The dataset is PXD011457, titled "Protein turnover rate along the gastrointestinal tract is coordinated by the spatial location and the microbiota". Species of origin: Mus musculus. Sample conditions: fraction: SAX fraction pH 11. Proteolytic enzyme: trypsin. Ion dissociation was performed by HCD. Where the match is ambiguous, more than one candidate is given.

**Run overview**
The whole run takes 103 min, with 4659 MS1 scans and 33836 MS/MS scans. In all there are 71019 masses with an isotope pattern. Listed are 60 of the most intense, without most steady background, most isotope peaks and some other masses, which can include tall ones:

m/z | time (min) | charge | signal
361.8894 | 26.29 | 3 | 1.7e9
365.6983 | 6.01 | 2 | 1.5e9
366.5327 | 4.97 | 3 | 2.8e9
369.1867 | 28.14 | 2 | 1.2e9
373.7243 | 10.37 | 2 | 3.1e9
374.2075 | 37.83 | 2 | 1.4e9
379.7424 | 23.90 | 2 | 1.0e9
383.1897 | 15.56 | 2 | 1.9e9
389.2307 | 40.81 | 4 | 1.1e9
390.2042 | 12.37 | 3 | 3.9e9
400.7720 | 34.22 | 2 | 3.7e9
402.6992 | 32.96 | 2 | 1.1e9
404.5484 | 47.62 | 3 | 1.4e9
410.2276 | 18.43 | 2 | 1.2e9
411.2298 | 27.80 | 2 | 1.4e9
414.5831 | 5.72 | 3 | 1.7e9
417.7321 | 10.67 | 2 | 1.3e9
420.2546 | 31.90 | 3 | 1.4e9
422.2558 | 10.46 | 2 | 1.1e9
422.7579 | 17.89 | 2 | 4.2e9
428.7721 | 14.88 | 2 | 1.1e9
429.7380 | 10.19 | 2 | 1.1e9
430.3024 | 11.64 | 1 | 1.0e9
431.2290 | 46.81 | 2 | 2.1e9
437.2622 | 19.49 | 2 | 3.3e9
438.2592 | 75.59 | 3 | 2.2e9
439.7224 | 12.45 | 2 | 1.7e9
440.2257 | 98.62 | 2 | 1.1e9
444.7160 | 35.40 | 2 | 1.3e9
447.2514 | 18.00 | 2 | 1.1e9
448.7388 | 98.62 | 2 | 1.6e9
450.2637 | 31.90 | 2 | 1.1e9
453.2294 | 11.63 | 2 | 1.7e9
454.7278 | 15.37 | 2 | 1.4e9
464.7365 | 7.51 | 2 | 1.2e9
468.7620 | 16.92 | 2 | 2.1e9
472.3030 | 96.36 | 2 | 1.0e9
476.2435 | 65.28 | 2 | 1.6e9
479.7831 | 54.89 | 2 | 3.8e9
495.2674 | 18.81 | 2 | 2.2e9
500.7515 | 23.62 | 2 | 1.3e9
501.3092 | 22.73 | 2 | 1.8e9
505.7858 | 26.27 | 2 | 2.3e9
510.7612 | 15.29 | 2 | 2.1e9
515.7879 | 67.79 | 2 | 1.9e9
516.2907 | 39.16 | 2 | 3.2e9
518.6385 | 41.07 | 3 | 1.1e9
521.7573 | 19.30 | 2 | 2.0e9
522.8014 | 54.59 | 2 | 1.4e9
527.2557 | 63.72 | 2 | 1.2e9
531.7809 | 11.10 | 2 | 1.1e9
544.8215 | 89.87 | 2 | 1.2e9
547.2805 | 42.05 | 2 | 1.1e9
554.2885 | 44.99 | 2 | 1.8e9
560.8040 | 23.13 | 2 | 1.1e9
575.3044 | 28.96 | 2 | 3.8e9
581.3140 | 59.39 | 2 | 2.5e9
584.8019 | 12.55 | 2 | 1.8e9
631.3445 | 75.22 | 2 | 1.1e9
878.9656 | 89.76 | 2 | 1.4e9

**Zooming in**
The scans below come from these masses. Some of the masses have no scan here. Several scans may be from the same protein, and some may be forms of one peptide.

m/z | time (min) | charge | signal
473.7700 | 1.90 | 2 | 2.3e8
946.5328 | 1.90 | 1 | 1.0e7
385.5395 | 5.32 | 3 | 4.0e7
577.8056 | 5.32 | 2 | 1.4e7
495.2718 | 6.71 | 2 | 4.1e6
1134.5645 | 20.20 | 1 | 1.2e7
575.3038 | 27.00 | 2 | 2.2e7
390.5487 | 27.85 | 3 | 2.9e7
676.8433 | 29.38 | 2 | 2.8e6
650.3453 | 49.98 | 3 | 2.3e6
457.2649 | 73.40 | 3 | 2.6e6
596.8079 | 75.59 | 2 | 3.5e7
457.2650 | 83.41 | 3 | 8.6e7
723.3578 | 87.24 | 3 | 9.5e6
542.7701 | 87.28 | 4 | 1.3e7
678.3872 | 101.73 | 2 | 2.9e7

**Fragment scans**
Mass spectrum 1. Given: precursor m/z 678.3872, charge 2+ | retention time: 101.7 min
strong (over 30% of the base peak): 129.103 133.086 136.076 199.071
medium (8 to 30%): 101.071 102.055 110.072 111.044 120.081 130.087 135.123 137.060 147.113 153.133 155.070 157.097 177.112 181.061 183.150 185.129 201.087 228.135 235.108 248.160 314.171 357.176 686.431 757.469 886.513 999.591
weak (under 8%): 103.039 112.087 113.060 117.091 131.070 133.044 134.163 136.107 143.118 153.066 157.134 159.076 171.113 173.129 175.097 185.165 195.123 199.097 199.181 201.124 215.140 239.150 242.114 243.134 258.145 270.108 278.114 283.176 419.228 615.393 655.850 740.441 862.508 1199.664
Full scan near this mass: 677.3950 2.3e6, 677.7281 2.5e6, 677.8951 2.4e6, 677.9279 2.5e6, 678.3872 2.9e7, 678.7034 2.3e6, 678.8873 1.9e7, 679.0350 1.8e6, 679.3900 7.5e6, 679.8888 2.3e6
Fragment annotation:
| m/z | ion |
|---|---|
| 147.113 | y1 +K |
| 615.393 | y5 |
| 686.431 | y6 +A |
| 757.469 | y7 +A |
| 886.513 | y8 +E |
| 999.591 | y9 +L |
| 1199.664 | y11 +AE |
| 157.097 | b1 +(+43.01)-L |
| 228.135 | b2 +A |
| 357.176 | b3 +E |
| 130.087 | y1-NH3 |
| 201.124 | y2-NH3 |
| 740.441 | y7-NH3 |
| 129.103 | a1 |
| 314.171 | int. AEL |
| 101.071 | immonium Q |
| 102.055 | immonium E |
| 112.087 | immonium R-NH3 |
Candidate: (+43.01)-LAELEAALQRAK
Posterior probability: 90%
From: Keratin, type II cytoskeletal 8 (Krt8, P11679) (or a close relative)

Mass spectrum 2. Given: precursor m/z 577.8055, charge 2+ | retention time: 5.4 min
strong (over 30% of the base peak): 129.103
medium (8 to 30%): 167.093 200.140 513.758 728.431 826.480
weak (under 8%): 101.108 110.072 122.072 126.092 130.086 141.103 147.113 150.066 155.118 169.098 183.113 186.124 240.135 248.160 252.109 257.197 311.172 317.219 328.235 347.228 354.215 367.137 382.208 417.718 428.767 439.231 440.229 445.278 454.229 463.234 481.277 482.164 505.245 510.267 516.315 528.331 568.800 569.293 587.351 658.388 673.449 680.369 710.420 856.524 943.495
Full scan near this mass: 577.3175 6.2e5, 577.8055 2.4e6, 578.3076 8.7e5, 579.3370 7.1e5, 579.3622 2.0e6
Fragment annotation:
| m/z | ion |
|---|---|
| 147.113 | y1 +K |
| 248.160 | y2 +T |
| 673.449 | y5 +LRR |
| 252.109 | b2 +(+57.02)-HG |
| 367.137 | b3 +D |
| 482.164 | b4 +D |
| 454.229 | b7++ +LRR |
| 129.103 | y1-H2O |
| 130.086 | y1-NH3 |
| 943.495 | y8-NH3 |
| 167.093 | a1 |
| 568.800 | precursor-H2O++ |
| 569.293 | precursor-NH3++ |
| 101.108 | immonium K |
| 110.072 | immonium H |
Candidate: (+57.02)-HGDDLRRTK
Posterior probability: 65%
Other possibilities: H(+57.02)GDDLRRTK, 10%
From: Keratin, type II cytoskeletal 8 (Krt8, P11679) (or a close relative), if the peptide is right

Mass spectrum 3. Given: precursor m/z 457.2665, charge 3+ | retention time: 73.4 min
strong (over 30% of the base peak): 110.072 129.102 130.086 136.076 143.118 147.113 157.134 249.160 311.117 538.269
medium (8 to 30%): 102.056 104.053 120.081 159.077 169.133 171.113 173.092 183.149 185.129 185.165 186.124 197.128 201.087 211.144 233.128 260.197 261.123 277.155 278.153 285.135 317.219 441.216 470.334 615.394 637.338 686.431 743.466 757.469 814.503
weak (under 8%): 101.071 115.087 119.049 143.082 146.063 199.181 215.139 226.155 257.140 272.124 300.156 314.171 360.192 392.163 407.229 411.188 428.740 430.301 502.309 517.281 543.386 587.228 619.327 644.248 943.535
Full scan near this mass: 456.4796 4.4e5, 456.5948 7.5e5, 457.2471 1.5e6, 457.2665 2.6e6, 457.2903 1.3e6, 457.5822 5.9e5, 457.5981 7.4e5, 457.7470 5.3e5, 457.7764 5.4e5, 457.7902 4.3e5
Against scan 1, the neutral mass is about 14.02 Da heavier. Shared peaks include that scan's y1, y5, y6 and y7.
Fragment annotation:
| m/z | ion |
|---|---|
| 147.113 | y1 +K |
| 502.309 | y4 +QRA |
| 615.394 | y5 +L |
| 686.431 | y6 +A |
| 757.469 | y7 +A |
| 943.535 | y8 +E(+57.02) |
| 185.129 | b2 +LA |
| 314.171 | b3 +E |
| 129.102 | y1-H2O |
| 130.086 | y1-NH3 |
| 157.134 | a2 |
| 101.071 | immonium Q |
| 102.056 | immonium E |
Candidate: LAELE(+57.02)AALQRAK
Posterior probability: 70%
From: Keratin, type II cytoskeletal 8 (Krt8, P11679) (or a close relative), if the peptide is right

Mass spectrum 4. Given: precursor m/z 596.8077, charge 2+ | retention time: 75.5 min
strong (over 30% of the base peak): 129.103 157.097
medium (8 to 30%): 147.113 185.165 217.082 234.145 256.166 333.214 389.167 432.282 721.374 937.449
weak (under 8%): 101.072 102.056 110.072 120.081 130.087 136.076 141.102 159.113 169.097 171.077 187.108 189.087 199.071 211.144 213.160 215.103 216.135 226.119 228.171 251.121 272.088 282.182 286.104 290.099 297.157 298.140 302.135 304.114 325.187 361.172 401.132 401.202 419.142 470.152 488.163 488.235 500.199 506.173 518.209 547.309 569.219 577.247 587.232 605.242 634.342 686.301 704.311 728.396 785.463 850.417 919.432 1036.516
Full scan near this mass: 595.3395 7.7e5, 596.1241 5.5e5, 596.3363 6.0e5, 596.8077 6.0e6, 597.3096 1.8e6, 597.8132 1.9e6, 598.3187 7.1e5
Fragment annotation:
| m/z | ion |
|---|---|
| 147.113 | y1 +K |
| 234.145 | y2 +S |
| 333.214 | y3 +V |
| 432.282 | y4 +V |
| 547.309 | y5 +D |
| 634.342 | y6 +S |
| 721.374 | y7 +S |
| 850.417 | y8 +E |
| 937.449 | y9 +S |
| 1036.516 | y10 +V |
| 157.097 | b1 +(+43.01)-L |
| 256.166 | b2 +V |
| 130.087 | y1-NH3 |
| 216.135 | y2-H2O |
| 919.432 | y9-H2O |
| 325.187 | b3-H2O |
| 129.103 | a1 |
| 228.171 | a2 |
| 159.113 | int. VS-CO |
| 169.097 | int. VS-H2O |
| 187.108 | int. VS |
| 189.087 | int. SE-CO |
| 199.071 | int. SE-H2O |
| 215.103 | int. DV |
| 217.082 | int. SE |
| 272.088 | int. SSD-H2O |
| 286.104 | int. SES-H2O |
| 290.099 | int. SSD |
| 302.135 | int. SDV |
| 304.114 | int. SES |
| 389.167 | int. SSDV |
| 401.202 | int. SDVV |
| 419.142 | int. ESSD |
| 102.056 | immonium E |
Candidate: (+43.01)-LVSESSDVVSK
Posterior probability: 90%
From: Keratin, type II cytoskeletal 8 (Krt8, P11679) (or a close relative)

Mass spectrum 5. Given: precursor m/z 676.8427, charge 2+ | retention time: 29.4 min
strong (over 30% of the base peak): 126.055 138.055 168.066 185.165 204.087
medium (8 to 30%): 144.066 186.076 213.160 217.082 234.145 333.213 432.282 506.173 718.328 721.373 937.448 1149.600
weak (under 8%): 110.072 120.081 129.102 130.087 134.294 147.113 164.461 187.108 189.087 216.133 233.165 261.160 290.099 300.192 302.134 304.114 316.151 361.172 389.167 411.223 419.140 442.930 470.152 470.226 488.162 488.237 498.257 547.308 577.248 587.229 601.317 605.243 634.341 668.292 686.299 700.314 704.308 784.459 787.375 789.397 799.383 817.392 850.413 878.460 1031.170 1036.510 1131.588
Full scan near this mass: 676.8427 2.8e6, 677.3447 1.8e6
Fragment annotation:
| m/z | ion |
|---|---|
| 147.113 | y1 +K |
| 234.145 | y2 +S |
| 333.213 | y3 +V |
| 432.282 | y4 +V |
| 547.308 | y5 +D |
| 634.341 | y6 +S |
| 721.373 | y7 +S |
| 850.413 | y8 +E |
| 937.448 | y9 +S |
| 1036.510 | y10 +V |
| 213.160 | b2 +LV |
| 300.192 | b3 +S |
| 718.328 | b7 |
| 817.392 | b8 +V |
| 129.102 | y1-H2O |
| 130.087 | y1-NH3 |
| 216.133 | y2-H2O |
| 411.223 | b4-H2O |
| 498.257 | b5-H2O |
| 700.314 | b7-H2O |
| 799.383 | b8-H2O |
| 185.165 | a2 |
| 789.397 | a8 |
| 138.055 | oxonium HexNAc fragment |
| 144.066 | oxonium HexNAc fragment |
| 168.066 | oxonium HexNAc-2H2O |
| 186.076 | oxonium HexNAc-H2O |
| 204.087 | oxonium HexNAc |
| 1149.600 | Y0 |
| 187.108 | int. VS |
| 189.087 | int. SE-CO |
| 217.082 | int. SE |
| 290.099 | int. SSD |
| 302.134 | int. SDV |
| 304.114 | int. SES |
| 316.151 | int. VSE |
| 389.167 | int. SSDV |
| 419.140 | int. ESSD |
Candidate: LVSESSDVVSK + O-linked sugar of composition HexNAc1 (+203.079 Da) (site open)
Posterior probability: 90%
From: Keratin, type II cytoskeletal 8 (Krt8, P11679) (or a close relative)

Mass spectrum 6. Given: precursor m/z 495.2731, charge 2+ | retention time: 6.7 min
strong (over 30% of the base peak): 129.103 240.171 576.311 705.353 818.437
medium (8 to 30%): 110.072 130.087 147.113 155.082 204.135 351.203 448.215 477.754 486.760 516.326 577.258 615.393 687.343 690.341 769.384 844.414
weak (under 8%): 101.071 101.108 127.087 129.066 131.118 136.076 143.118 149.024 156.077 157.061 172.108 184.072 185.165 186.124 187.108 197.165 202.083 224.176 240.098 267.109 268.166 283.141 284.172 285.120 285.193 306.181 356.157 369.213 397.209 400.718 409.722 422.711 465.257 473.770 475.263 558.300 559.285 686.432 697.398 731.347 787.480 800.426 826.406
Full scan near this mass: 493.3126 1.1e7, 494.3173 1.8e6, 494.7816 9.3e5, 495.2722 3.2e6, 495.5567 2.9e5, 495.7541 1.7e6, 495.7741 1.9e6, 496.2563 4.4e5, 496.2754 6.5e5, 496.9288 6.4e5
Fragment annotation:
| m/z | ion |
|---|---|
| 147.113 | y1 +K |
| 204.135 | y2 +G |
| 475.263 | y4 +RD |
| 576.311 | y5 +T |
| 705.353 | y6 +E |
| 818.437 | y7 +I |
| 409.722 | y7++ |
| 172.108 | b1 +(+43.01)-K |
| 285.193 | b2 +I |
| 129.103 | y1-H2O |
| 130.087 | y1-NH3 |
| 186.124 | y2-H2O |
| 187.108 | y2-NH3 |
| 558.300 | y5-H2O |
| 559.285 | y5-NH3 |
| 687.343 | y6-H2O |
| 800.426 | y7-H2O |
| 400.718 | y7-H2O++ |
| 268.166 | b2-NH3 |
| 397.209 | b3-NH3 |
| 769.384 | b6-NH3 |
| 826.406 | b7-NH3 |
| 486.760 | precursor-NH3++ |
| 101.108 | immonium K |
Candidate: (+43.01)-KIETRDGK
Posterior probability: 90%
From: Keratin, type II cytoskeletal 8 (Krt8, P11679) (or a close relative)

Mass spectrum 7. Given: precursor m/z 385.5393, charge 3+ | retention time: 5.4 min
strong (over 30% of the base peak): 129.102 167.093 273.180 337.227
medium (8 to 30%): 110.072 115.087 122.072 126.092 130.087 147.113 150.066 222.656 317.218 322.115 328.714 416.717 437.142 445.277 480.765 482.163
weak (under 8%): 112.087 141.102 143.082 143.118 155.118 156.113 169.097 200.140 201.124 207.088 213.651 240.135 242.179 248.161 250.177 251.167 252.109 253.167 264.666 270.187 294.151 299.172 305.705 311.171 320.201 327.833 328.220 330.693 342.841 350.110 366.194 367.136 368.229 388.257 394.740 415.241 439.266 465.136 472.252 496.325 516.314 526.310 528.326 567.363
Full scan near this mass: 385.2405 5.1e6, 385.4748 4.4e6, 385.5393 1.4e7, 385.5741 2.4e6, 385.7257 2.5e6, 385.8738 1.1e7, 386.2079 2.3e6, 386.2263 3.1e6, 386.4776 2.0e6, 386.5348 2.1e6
Fragment annotation:
| m/z | ion |
|---|---|
| 147.113 | y1 +K |
| 248.161 | y2 +T |
| 337.227 | y5++ +LRR |
| 394.740 | y6++ +D |
| 480.765 | y8++ +GD |
| 252.109 | b2 +(+57.02)-HG |
| 367.136 | b3 +D |
| 482.163 | b4 +D |
| 129.102 | y1-H2O |
| 130.087 | y1-NH3 |
| 328.220 | y5-H2O++ |
| 328.714 | y5-NH3++ |
| 472.252 | y8-NH3++ |
| 167.093 | a1 |
| 110.072 | immonium H |
| 112.087 | immonium R-NH3 |
Candidate: (+57.02)-HGDDLRRTK
Posterior probability: 80%
Other possibilities: H(+57.02)GDDLRRTK, 10%
From: Keratin, type II cytoskeletal 8 (Krt8, P11679) (or a close relative)

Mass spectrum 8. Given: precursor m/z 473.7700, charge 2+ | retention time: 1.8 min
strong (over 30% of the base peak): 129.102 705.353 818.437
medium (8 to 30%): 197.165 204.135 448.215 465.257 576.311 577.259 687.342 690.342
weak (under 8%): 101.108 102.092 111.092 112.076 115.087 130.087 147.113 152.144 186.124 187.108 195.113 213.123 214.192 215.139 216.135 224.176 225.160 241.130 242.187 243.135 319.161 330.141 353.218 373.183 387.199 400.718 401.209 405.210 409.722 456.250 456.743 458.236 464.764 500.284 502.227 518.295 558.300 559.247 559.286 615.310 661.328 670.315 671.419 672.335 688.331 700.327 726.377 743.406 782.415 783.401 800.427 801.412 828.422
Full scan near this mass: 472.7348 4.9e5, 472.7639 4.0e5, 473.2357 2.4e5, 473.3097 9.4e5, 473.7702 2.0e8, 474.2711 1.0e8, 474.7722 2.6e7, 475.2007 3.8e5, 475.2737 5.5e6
Compared with scan 6, this peptide measures about 43.01 Da lighter. Shared peaks include that scan's y1, y2, y5, y6, y7 and y7++. Shifted by that mass: that scan's b2 to 242.187.
Fragment annotation:
| m/z | ion |
|---|---|
| 147.113 | y1 +K |
| 204.135 | y2 +G |
| 319.161 | y3 +D |
| 576.311 | y5 +TR |
| 705.353 | y6 +E |
| 818.437 | y7 +I |
| 409.722 | y7++ |
| 242.187 | b2 +KI |
| 743.406 | b6 |
| 800.427 | b7 +G |
| 400.718 | b7++ |
| 129.102 | y1-H2O |
| 130.087 | y1-NH3 |
| 186.124 | y2-H2O |
| 187.108 | y2-NH3 |
| 458.236 | y4-NH3 |
| 558.300 | y5-H2O |
| 559.286 | y5-NH3 |
| 687.342 | y6-H2O |
| 688.331 | y6-NH3 |
| 801.412 | y7-NH3 |
| 401.209 | y7-NH3++ |
| 224.176 | b2-H2O |
| 225.160 | b2-NH3 |
| 353.218 | b3-H2O |
| 726.377 | b6-NH3 |
| 782.415 | b7-H2O |
| 783.401 | b7-NH3 |
| 101.108 | a1 |
| 214.192 | a2 |
| 464.764 | precursor-H2O++ |
| 465.257 | precursor-NH3++ |
| 215.139 | int. IE-CO |
| 243.135 | int. IE |
| 373.183 | int. TRD |
| 387.199 | int. ETR |
| 500.284 | int. IETR |
| 502.227 | int. ETRD |
Candidate: KIETRDGK
Posterior probability: 99%
From: Keratin, type II cytoskeletal 8 (Krt8, P11679) (or a close relative)

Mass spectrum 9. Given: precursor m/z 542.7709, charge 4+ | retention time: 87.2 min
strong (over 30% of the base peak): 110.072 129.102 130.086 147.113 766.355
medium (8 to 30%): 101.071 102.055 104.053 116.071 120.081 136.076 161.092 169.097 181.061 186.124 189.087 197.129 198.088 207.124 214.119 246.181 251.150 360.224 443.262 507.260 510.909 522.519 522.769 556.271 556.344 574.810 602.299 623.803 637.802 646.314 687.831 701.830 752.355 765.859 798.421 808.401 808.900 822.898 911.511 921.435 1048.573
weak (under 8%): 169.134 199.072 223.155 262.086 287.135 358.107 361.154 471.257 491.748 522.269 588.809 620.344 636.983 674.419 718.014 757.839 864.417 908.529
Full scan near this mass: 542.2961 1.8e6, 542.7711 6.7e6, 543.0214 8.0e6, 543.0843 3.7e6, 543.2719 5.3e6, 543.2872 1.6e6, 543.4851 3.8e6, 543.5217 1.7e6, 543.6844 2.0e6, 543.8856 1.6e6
Fragment annotation:
| m/z | ion |
|---|---|
| 147.113 | y1 +K |
| 246.181 | y2 +V |
| 360.224 | y3 +N |
| 507.260 | y4 +M(+15.99) |
| 620.344 | y5 +L |
| 646.314 | b10++ |
| 129.102 | y1-H2O |
| 130.086 | y1-NH3 |
| 443.262 | y4-CH4SO |
| 556.344 | y5-CH4SO |
| 358.107 | b3-NH3 |
| 491.748 | b8-NH3++ |
| 556.271 | b9-NH3++ |
| 637.802 | b10-NH3++ |
| 701.830 | b11-NH3++ |
| 765.859 | b12-H2O++ |
| 766.355 | b12-NH3++ |
| 822.898 | b13-NH3++ |
| 101.071 | a1 |
| 361.154 | int. M(+15.99)NV |
| 102.055 | immonium E |
| 104.053 | immonium M |
| 136.076 | immonium Y |
Candidate: QDMARQLREYQELM(+15.99)NVK
Posterior probability: 90%
From: Keratin, type II cytoskeletal 8 (Krt8, P11679) (or a close relative)

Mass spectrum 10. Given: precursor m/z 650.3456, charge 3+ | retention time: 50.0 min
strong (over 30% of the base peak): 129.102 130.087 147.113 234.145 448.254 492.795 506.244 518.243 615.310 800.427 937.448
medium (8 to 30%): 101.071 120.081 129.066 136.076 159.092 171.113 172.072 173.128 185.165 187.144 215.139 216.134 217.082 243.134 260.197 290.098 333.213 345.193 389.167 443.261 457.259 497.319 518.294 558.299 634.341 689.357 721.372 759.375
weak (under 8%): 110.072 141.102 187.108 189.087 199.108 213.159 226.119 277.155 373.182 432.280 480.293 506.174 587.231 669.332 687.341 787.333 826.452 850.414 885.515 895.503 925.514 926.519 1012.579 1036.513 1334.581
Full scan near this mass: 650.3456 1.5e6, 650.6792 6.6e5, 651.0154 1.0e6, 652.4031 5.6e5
Relative to scan 4, this peptide measures about 756.41 Da heavier. Recurring here: that scan's y2, y3, y4, y6, y7, y8, y9 and y10. Moved by the same mass: scan 4's b2 to 1012.579 (b9 here).
Fragment annotation:
| m/z | ion |
|---|---|
| 147.113 | y1 +K |
| 234.145 | y2 +S |
| 333.213 | y3 +V |
| 432.280 | y4 +V |
| 634.341 | y6 +SD |
| 721.372 | y7 +S |
| 850.414 | y8 +E |
| 937.448 | y9 +S |
| 1036.513 | y10 +V |
| 243.134 | b2 +IE |
| 615.310 | b5 +TRD |
| 800.427 | b7 +GK |
| 457.259 | b8++ +L |
| 1012.579 | b9 +V |
| 759.375 | b14++ |
| 129.102 | y1-H2O |
| 130.087 | y1-NH3 |
| 216.134 | y2-H2O |
| 895.503 | b8-H2O |
| 448.254 | b8-H2O++ |
| 215.139 | a2 |
| 185.165 | int. LV-CO |
| 187.108 | int. VS |
| 189.087 | int. SE-CO |
| 213.159 | int. LV |
| 217.082 | int. SE |
| 290.098 | int. SSD |
| 373.182 | int. TRD |
| 389.167 | int. SSDV |
Candidate: IETRDGKLVSESSDVVSK
Posterior probability: 99%
From: Keratin, type II cytoskeletal 8 (Krt8, P11679) (or a close relative)

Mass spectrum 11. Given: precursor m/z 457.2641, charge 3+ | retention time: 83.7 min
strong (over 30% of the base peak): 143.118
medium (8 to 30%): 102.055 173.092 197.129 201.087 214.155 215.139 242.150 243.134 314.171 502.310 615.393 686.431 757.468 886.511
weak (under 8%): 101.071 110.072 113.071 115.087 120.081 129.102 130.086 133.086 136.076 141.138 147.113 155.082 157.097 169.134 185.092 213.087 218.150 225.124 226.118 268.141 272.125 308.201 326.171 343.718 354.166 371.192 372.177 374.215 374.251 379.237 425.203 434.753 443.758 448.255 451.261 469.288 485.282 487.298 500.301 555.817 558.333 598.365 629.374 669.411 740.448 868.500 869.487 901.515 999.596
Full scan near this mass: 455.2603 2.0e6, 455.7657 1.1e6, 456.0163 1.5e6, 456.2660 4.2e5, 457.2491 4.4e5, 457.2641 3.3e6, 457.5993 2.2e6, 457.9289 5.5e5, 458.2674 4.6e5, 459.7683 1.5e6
Relative to scan 1, this peptide measures about 14.01 Da heavier. Recurring here: that scan's y1, y5, y6, y7, y8 and y9. Moved by the same mass: scan 1's b2 to 242.150, b3 to 371.192.
Fragment annotation:
| m/z | ion |
|---|---|
| 147.113 | y1 +K |
| 218.150 | y2 +A |
| 374.251 | y3 +R |
| 502.310 | y4 +Q |
| 615.393 | y5 +L |
| 308.201 | y5++ |
| 686.431 | y6 +A |
| 343.718 | y6++ |
| 757.468 | y7 +A |
| 379.237 | y7++ |
| 886.511 | y8 +E |
| 443.758 | y8++ |
| 999.596 | y9 +L |
| 500.301 | y9++ |
| 242.150 | b2 +(+57.02)-LA |
| 371.192 | b3 +E |
| 129.102 | y1-H2O |
| 130.086 | y1-NH3 |
| 485.282 | y4-NH3 |
| 598.365 | y5-NH3 |
| 740.448 | y7-NH3 |
| 868.500 | y8-H2O |
| 869.487 | y8-NH3 |
| 434.753 | y8-H2O++ |
| 555.817 | y10-H2O++ |
| 143.118 | a1 |
| 214.155 | a2 |
| 451.261 | precursor-H2O+++ |
| 173.092 | int. AE-CO |
| 201.087 | int. AE |
| 215.139 | int. EL-CO |
| 225.124 | int. EL-H2O |
| 243.134 | int. EL |
| 272.125 | int. EAA |
| 314.171 | int. AEL |
| 354.166 | int. ELE-H2O |
| 372.177 | int. ELE |
| 469.288 | int. ALQR |
| 101.071 | immonium Q |
| 102.055 | immonium E |
Candidate: (+57.02)-LAELEAALQRAK
Posterior probability: 70%
From: Keratin, type II cytoskeletal 8 (Krt8, P11679) (or a close relative), if the peptide is right

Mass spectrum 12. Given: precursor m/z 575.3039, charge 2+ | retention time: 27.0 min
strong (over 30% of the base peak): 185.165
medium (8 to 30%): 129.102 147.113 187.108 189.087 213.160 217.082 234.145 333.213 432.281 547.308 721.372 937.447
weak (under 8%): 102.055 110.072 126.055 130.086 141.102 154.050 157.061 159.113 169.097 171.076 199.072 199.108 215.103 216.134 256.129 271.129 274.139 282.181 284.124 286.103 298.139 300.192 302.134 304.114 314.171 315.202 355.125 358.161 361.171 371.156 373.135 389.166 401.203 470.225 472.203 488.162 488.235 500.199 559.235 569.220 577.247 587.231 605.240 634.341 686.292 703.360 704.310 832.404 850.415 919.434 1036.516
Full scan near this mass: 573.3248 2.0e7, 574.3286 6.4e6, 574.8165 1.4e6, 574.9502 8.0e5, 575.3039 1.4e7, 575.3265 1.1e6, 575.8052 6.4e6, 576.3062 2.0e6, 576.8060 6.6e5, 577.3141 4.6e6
Relative to scan 4, this peptide measures about 43.01 Da lighter. The peaks in common include that scan's y3, y4, y5, y6, y7, y8, y9 and y10. Moved by the same mass: scan 4's b2 to 213.160.
Fragment annotation:
| m/z | ion |
|---|---|
| 147.113 | y1 +K |
| 234.145 | y2 +S |
| 333.213 | y3 +V |
| 432.281 | y4 +V |
| 547.308 | y5 +D |
| 634.341 | y6 +S |
| 721.372 | y7 +S |
| 850.415 | y8 +E |
| 937.447 | y9 +S |
| 1036.516 | y10 +V |
| 213.160 | b2 +LV |
| 300.192 | b3 +S |
| 129.102 | y1-H2O |
| 130.086 | y1-NH3 |
| 216.134 | y2-H2O |
| 315.202 | y3-H2O |
| 703.360 | y7-H2O |
| 832.404 | y8-H2O |
| 919.434 | y9-H2O |
| 282.181 | b3-H2O |
| 185.165 | a2 |
| 159.113 | int. VS-CO |
| 169.097 | int. VS-H2O |
| 187.108 | int. VS |
| 189.087 | int. SE-CO |
| 199.072 | int. SE-H2O |
| 215.103 | int. DV |
| 217.082 | int. SE |
| 284.124 | int. SDV-H2O |
| 286.103 | int. SES-H2O |
| 302.134 | int. SDV |
| 304.114 | int. SES |
| 314.171 | int. DVV |
| 389.166 | int. SSDV |
| 401.203 | int. SDVV |
| 102.055 | immonium E |
Candidate: LVSESSDVVSK
Posterior probability: 99%
From: Keratin, type II cytoskeletal 8 (Krt8, P11679) (or a close relative)

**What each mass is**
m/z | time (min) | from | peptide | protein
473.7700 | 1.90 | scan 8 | KIETRDGK | Krt8 (or a close relative)
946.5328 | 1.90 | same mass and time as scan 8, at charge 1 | KIETRDGK | Krt8 (or a close relative)
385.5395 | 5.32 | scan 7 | (+57.02)-HGDDLRRTK (site uncertain) | Krt8 (or a close relative)
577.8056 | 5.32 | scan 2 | (+57.02)-HGDDLRRTK (uncertain) | Krt8 (or a close relative), if the peptide is right
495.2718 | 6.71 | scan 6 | (+43.01)-KIETRDGK | Krt8 (or a close relative)
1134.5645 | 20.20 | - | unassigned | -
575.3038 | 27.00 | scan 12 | LVSESSDVVSK | Krt8 (or a close relative)
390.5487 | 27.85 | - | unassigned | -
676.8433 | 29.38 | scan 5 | LVSESSDVVSK, carrying O-linked sugar of composition HexNAc1 (+203.079 Da) at an undetermined site | Krt8 (or a close relative)
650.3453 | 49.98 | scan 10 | IETRDGKLVSESSDVVSK | Krt8 (or a close relative)
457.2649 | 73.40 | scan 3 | LAELE(+57.02)AALQRAK (uncertain) | Krt8 (or a close relative), if the peptide is right
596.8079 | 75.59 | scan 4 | (+43.01)-LVSESSDVVSK | Krt8 (or a close relative)
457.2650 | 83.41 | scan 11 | (+57.02)-LAELEAALQRAK (uncertain) | Krt8 (or a close relative), if the peptide is right
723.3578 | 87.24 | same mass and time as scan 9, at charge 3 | QDMARQLREYQELM(+15.99)NVK | Krt8 (or a close relative)
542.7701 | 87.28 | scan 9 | QDMARQLREYQELM(+15.99)NVK | Krt8 (or a close relative)
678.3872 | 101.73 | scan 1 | (+43.01)-LAELEAALQRAK | Krt8 (or a close relative)

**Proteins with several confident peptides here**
- Scans 1, 4, 5, 6, 7, 8, 9, 10 and 12: 6 peptides of Keratin, type II cytoskeletal 8 (Krt8, P11679). These scans cover residues 302-310, 359-387 and 472-490 of its 490 residues. 1 of the peptides could also come from a close relative. Scans 2, 3 and 11 may belong here too.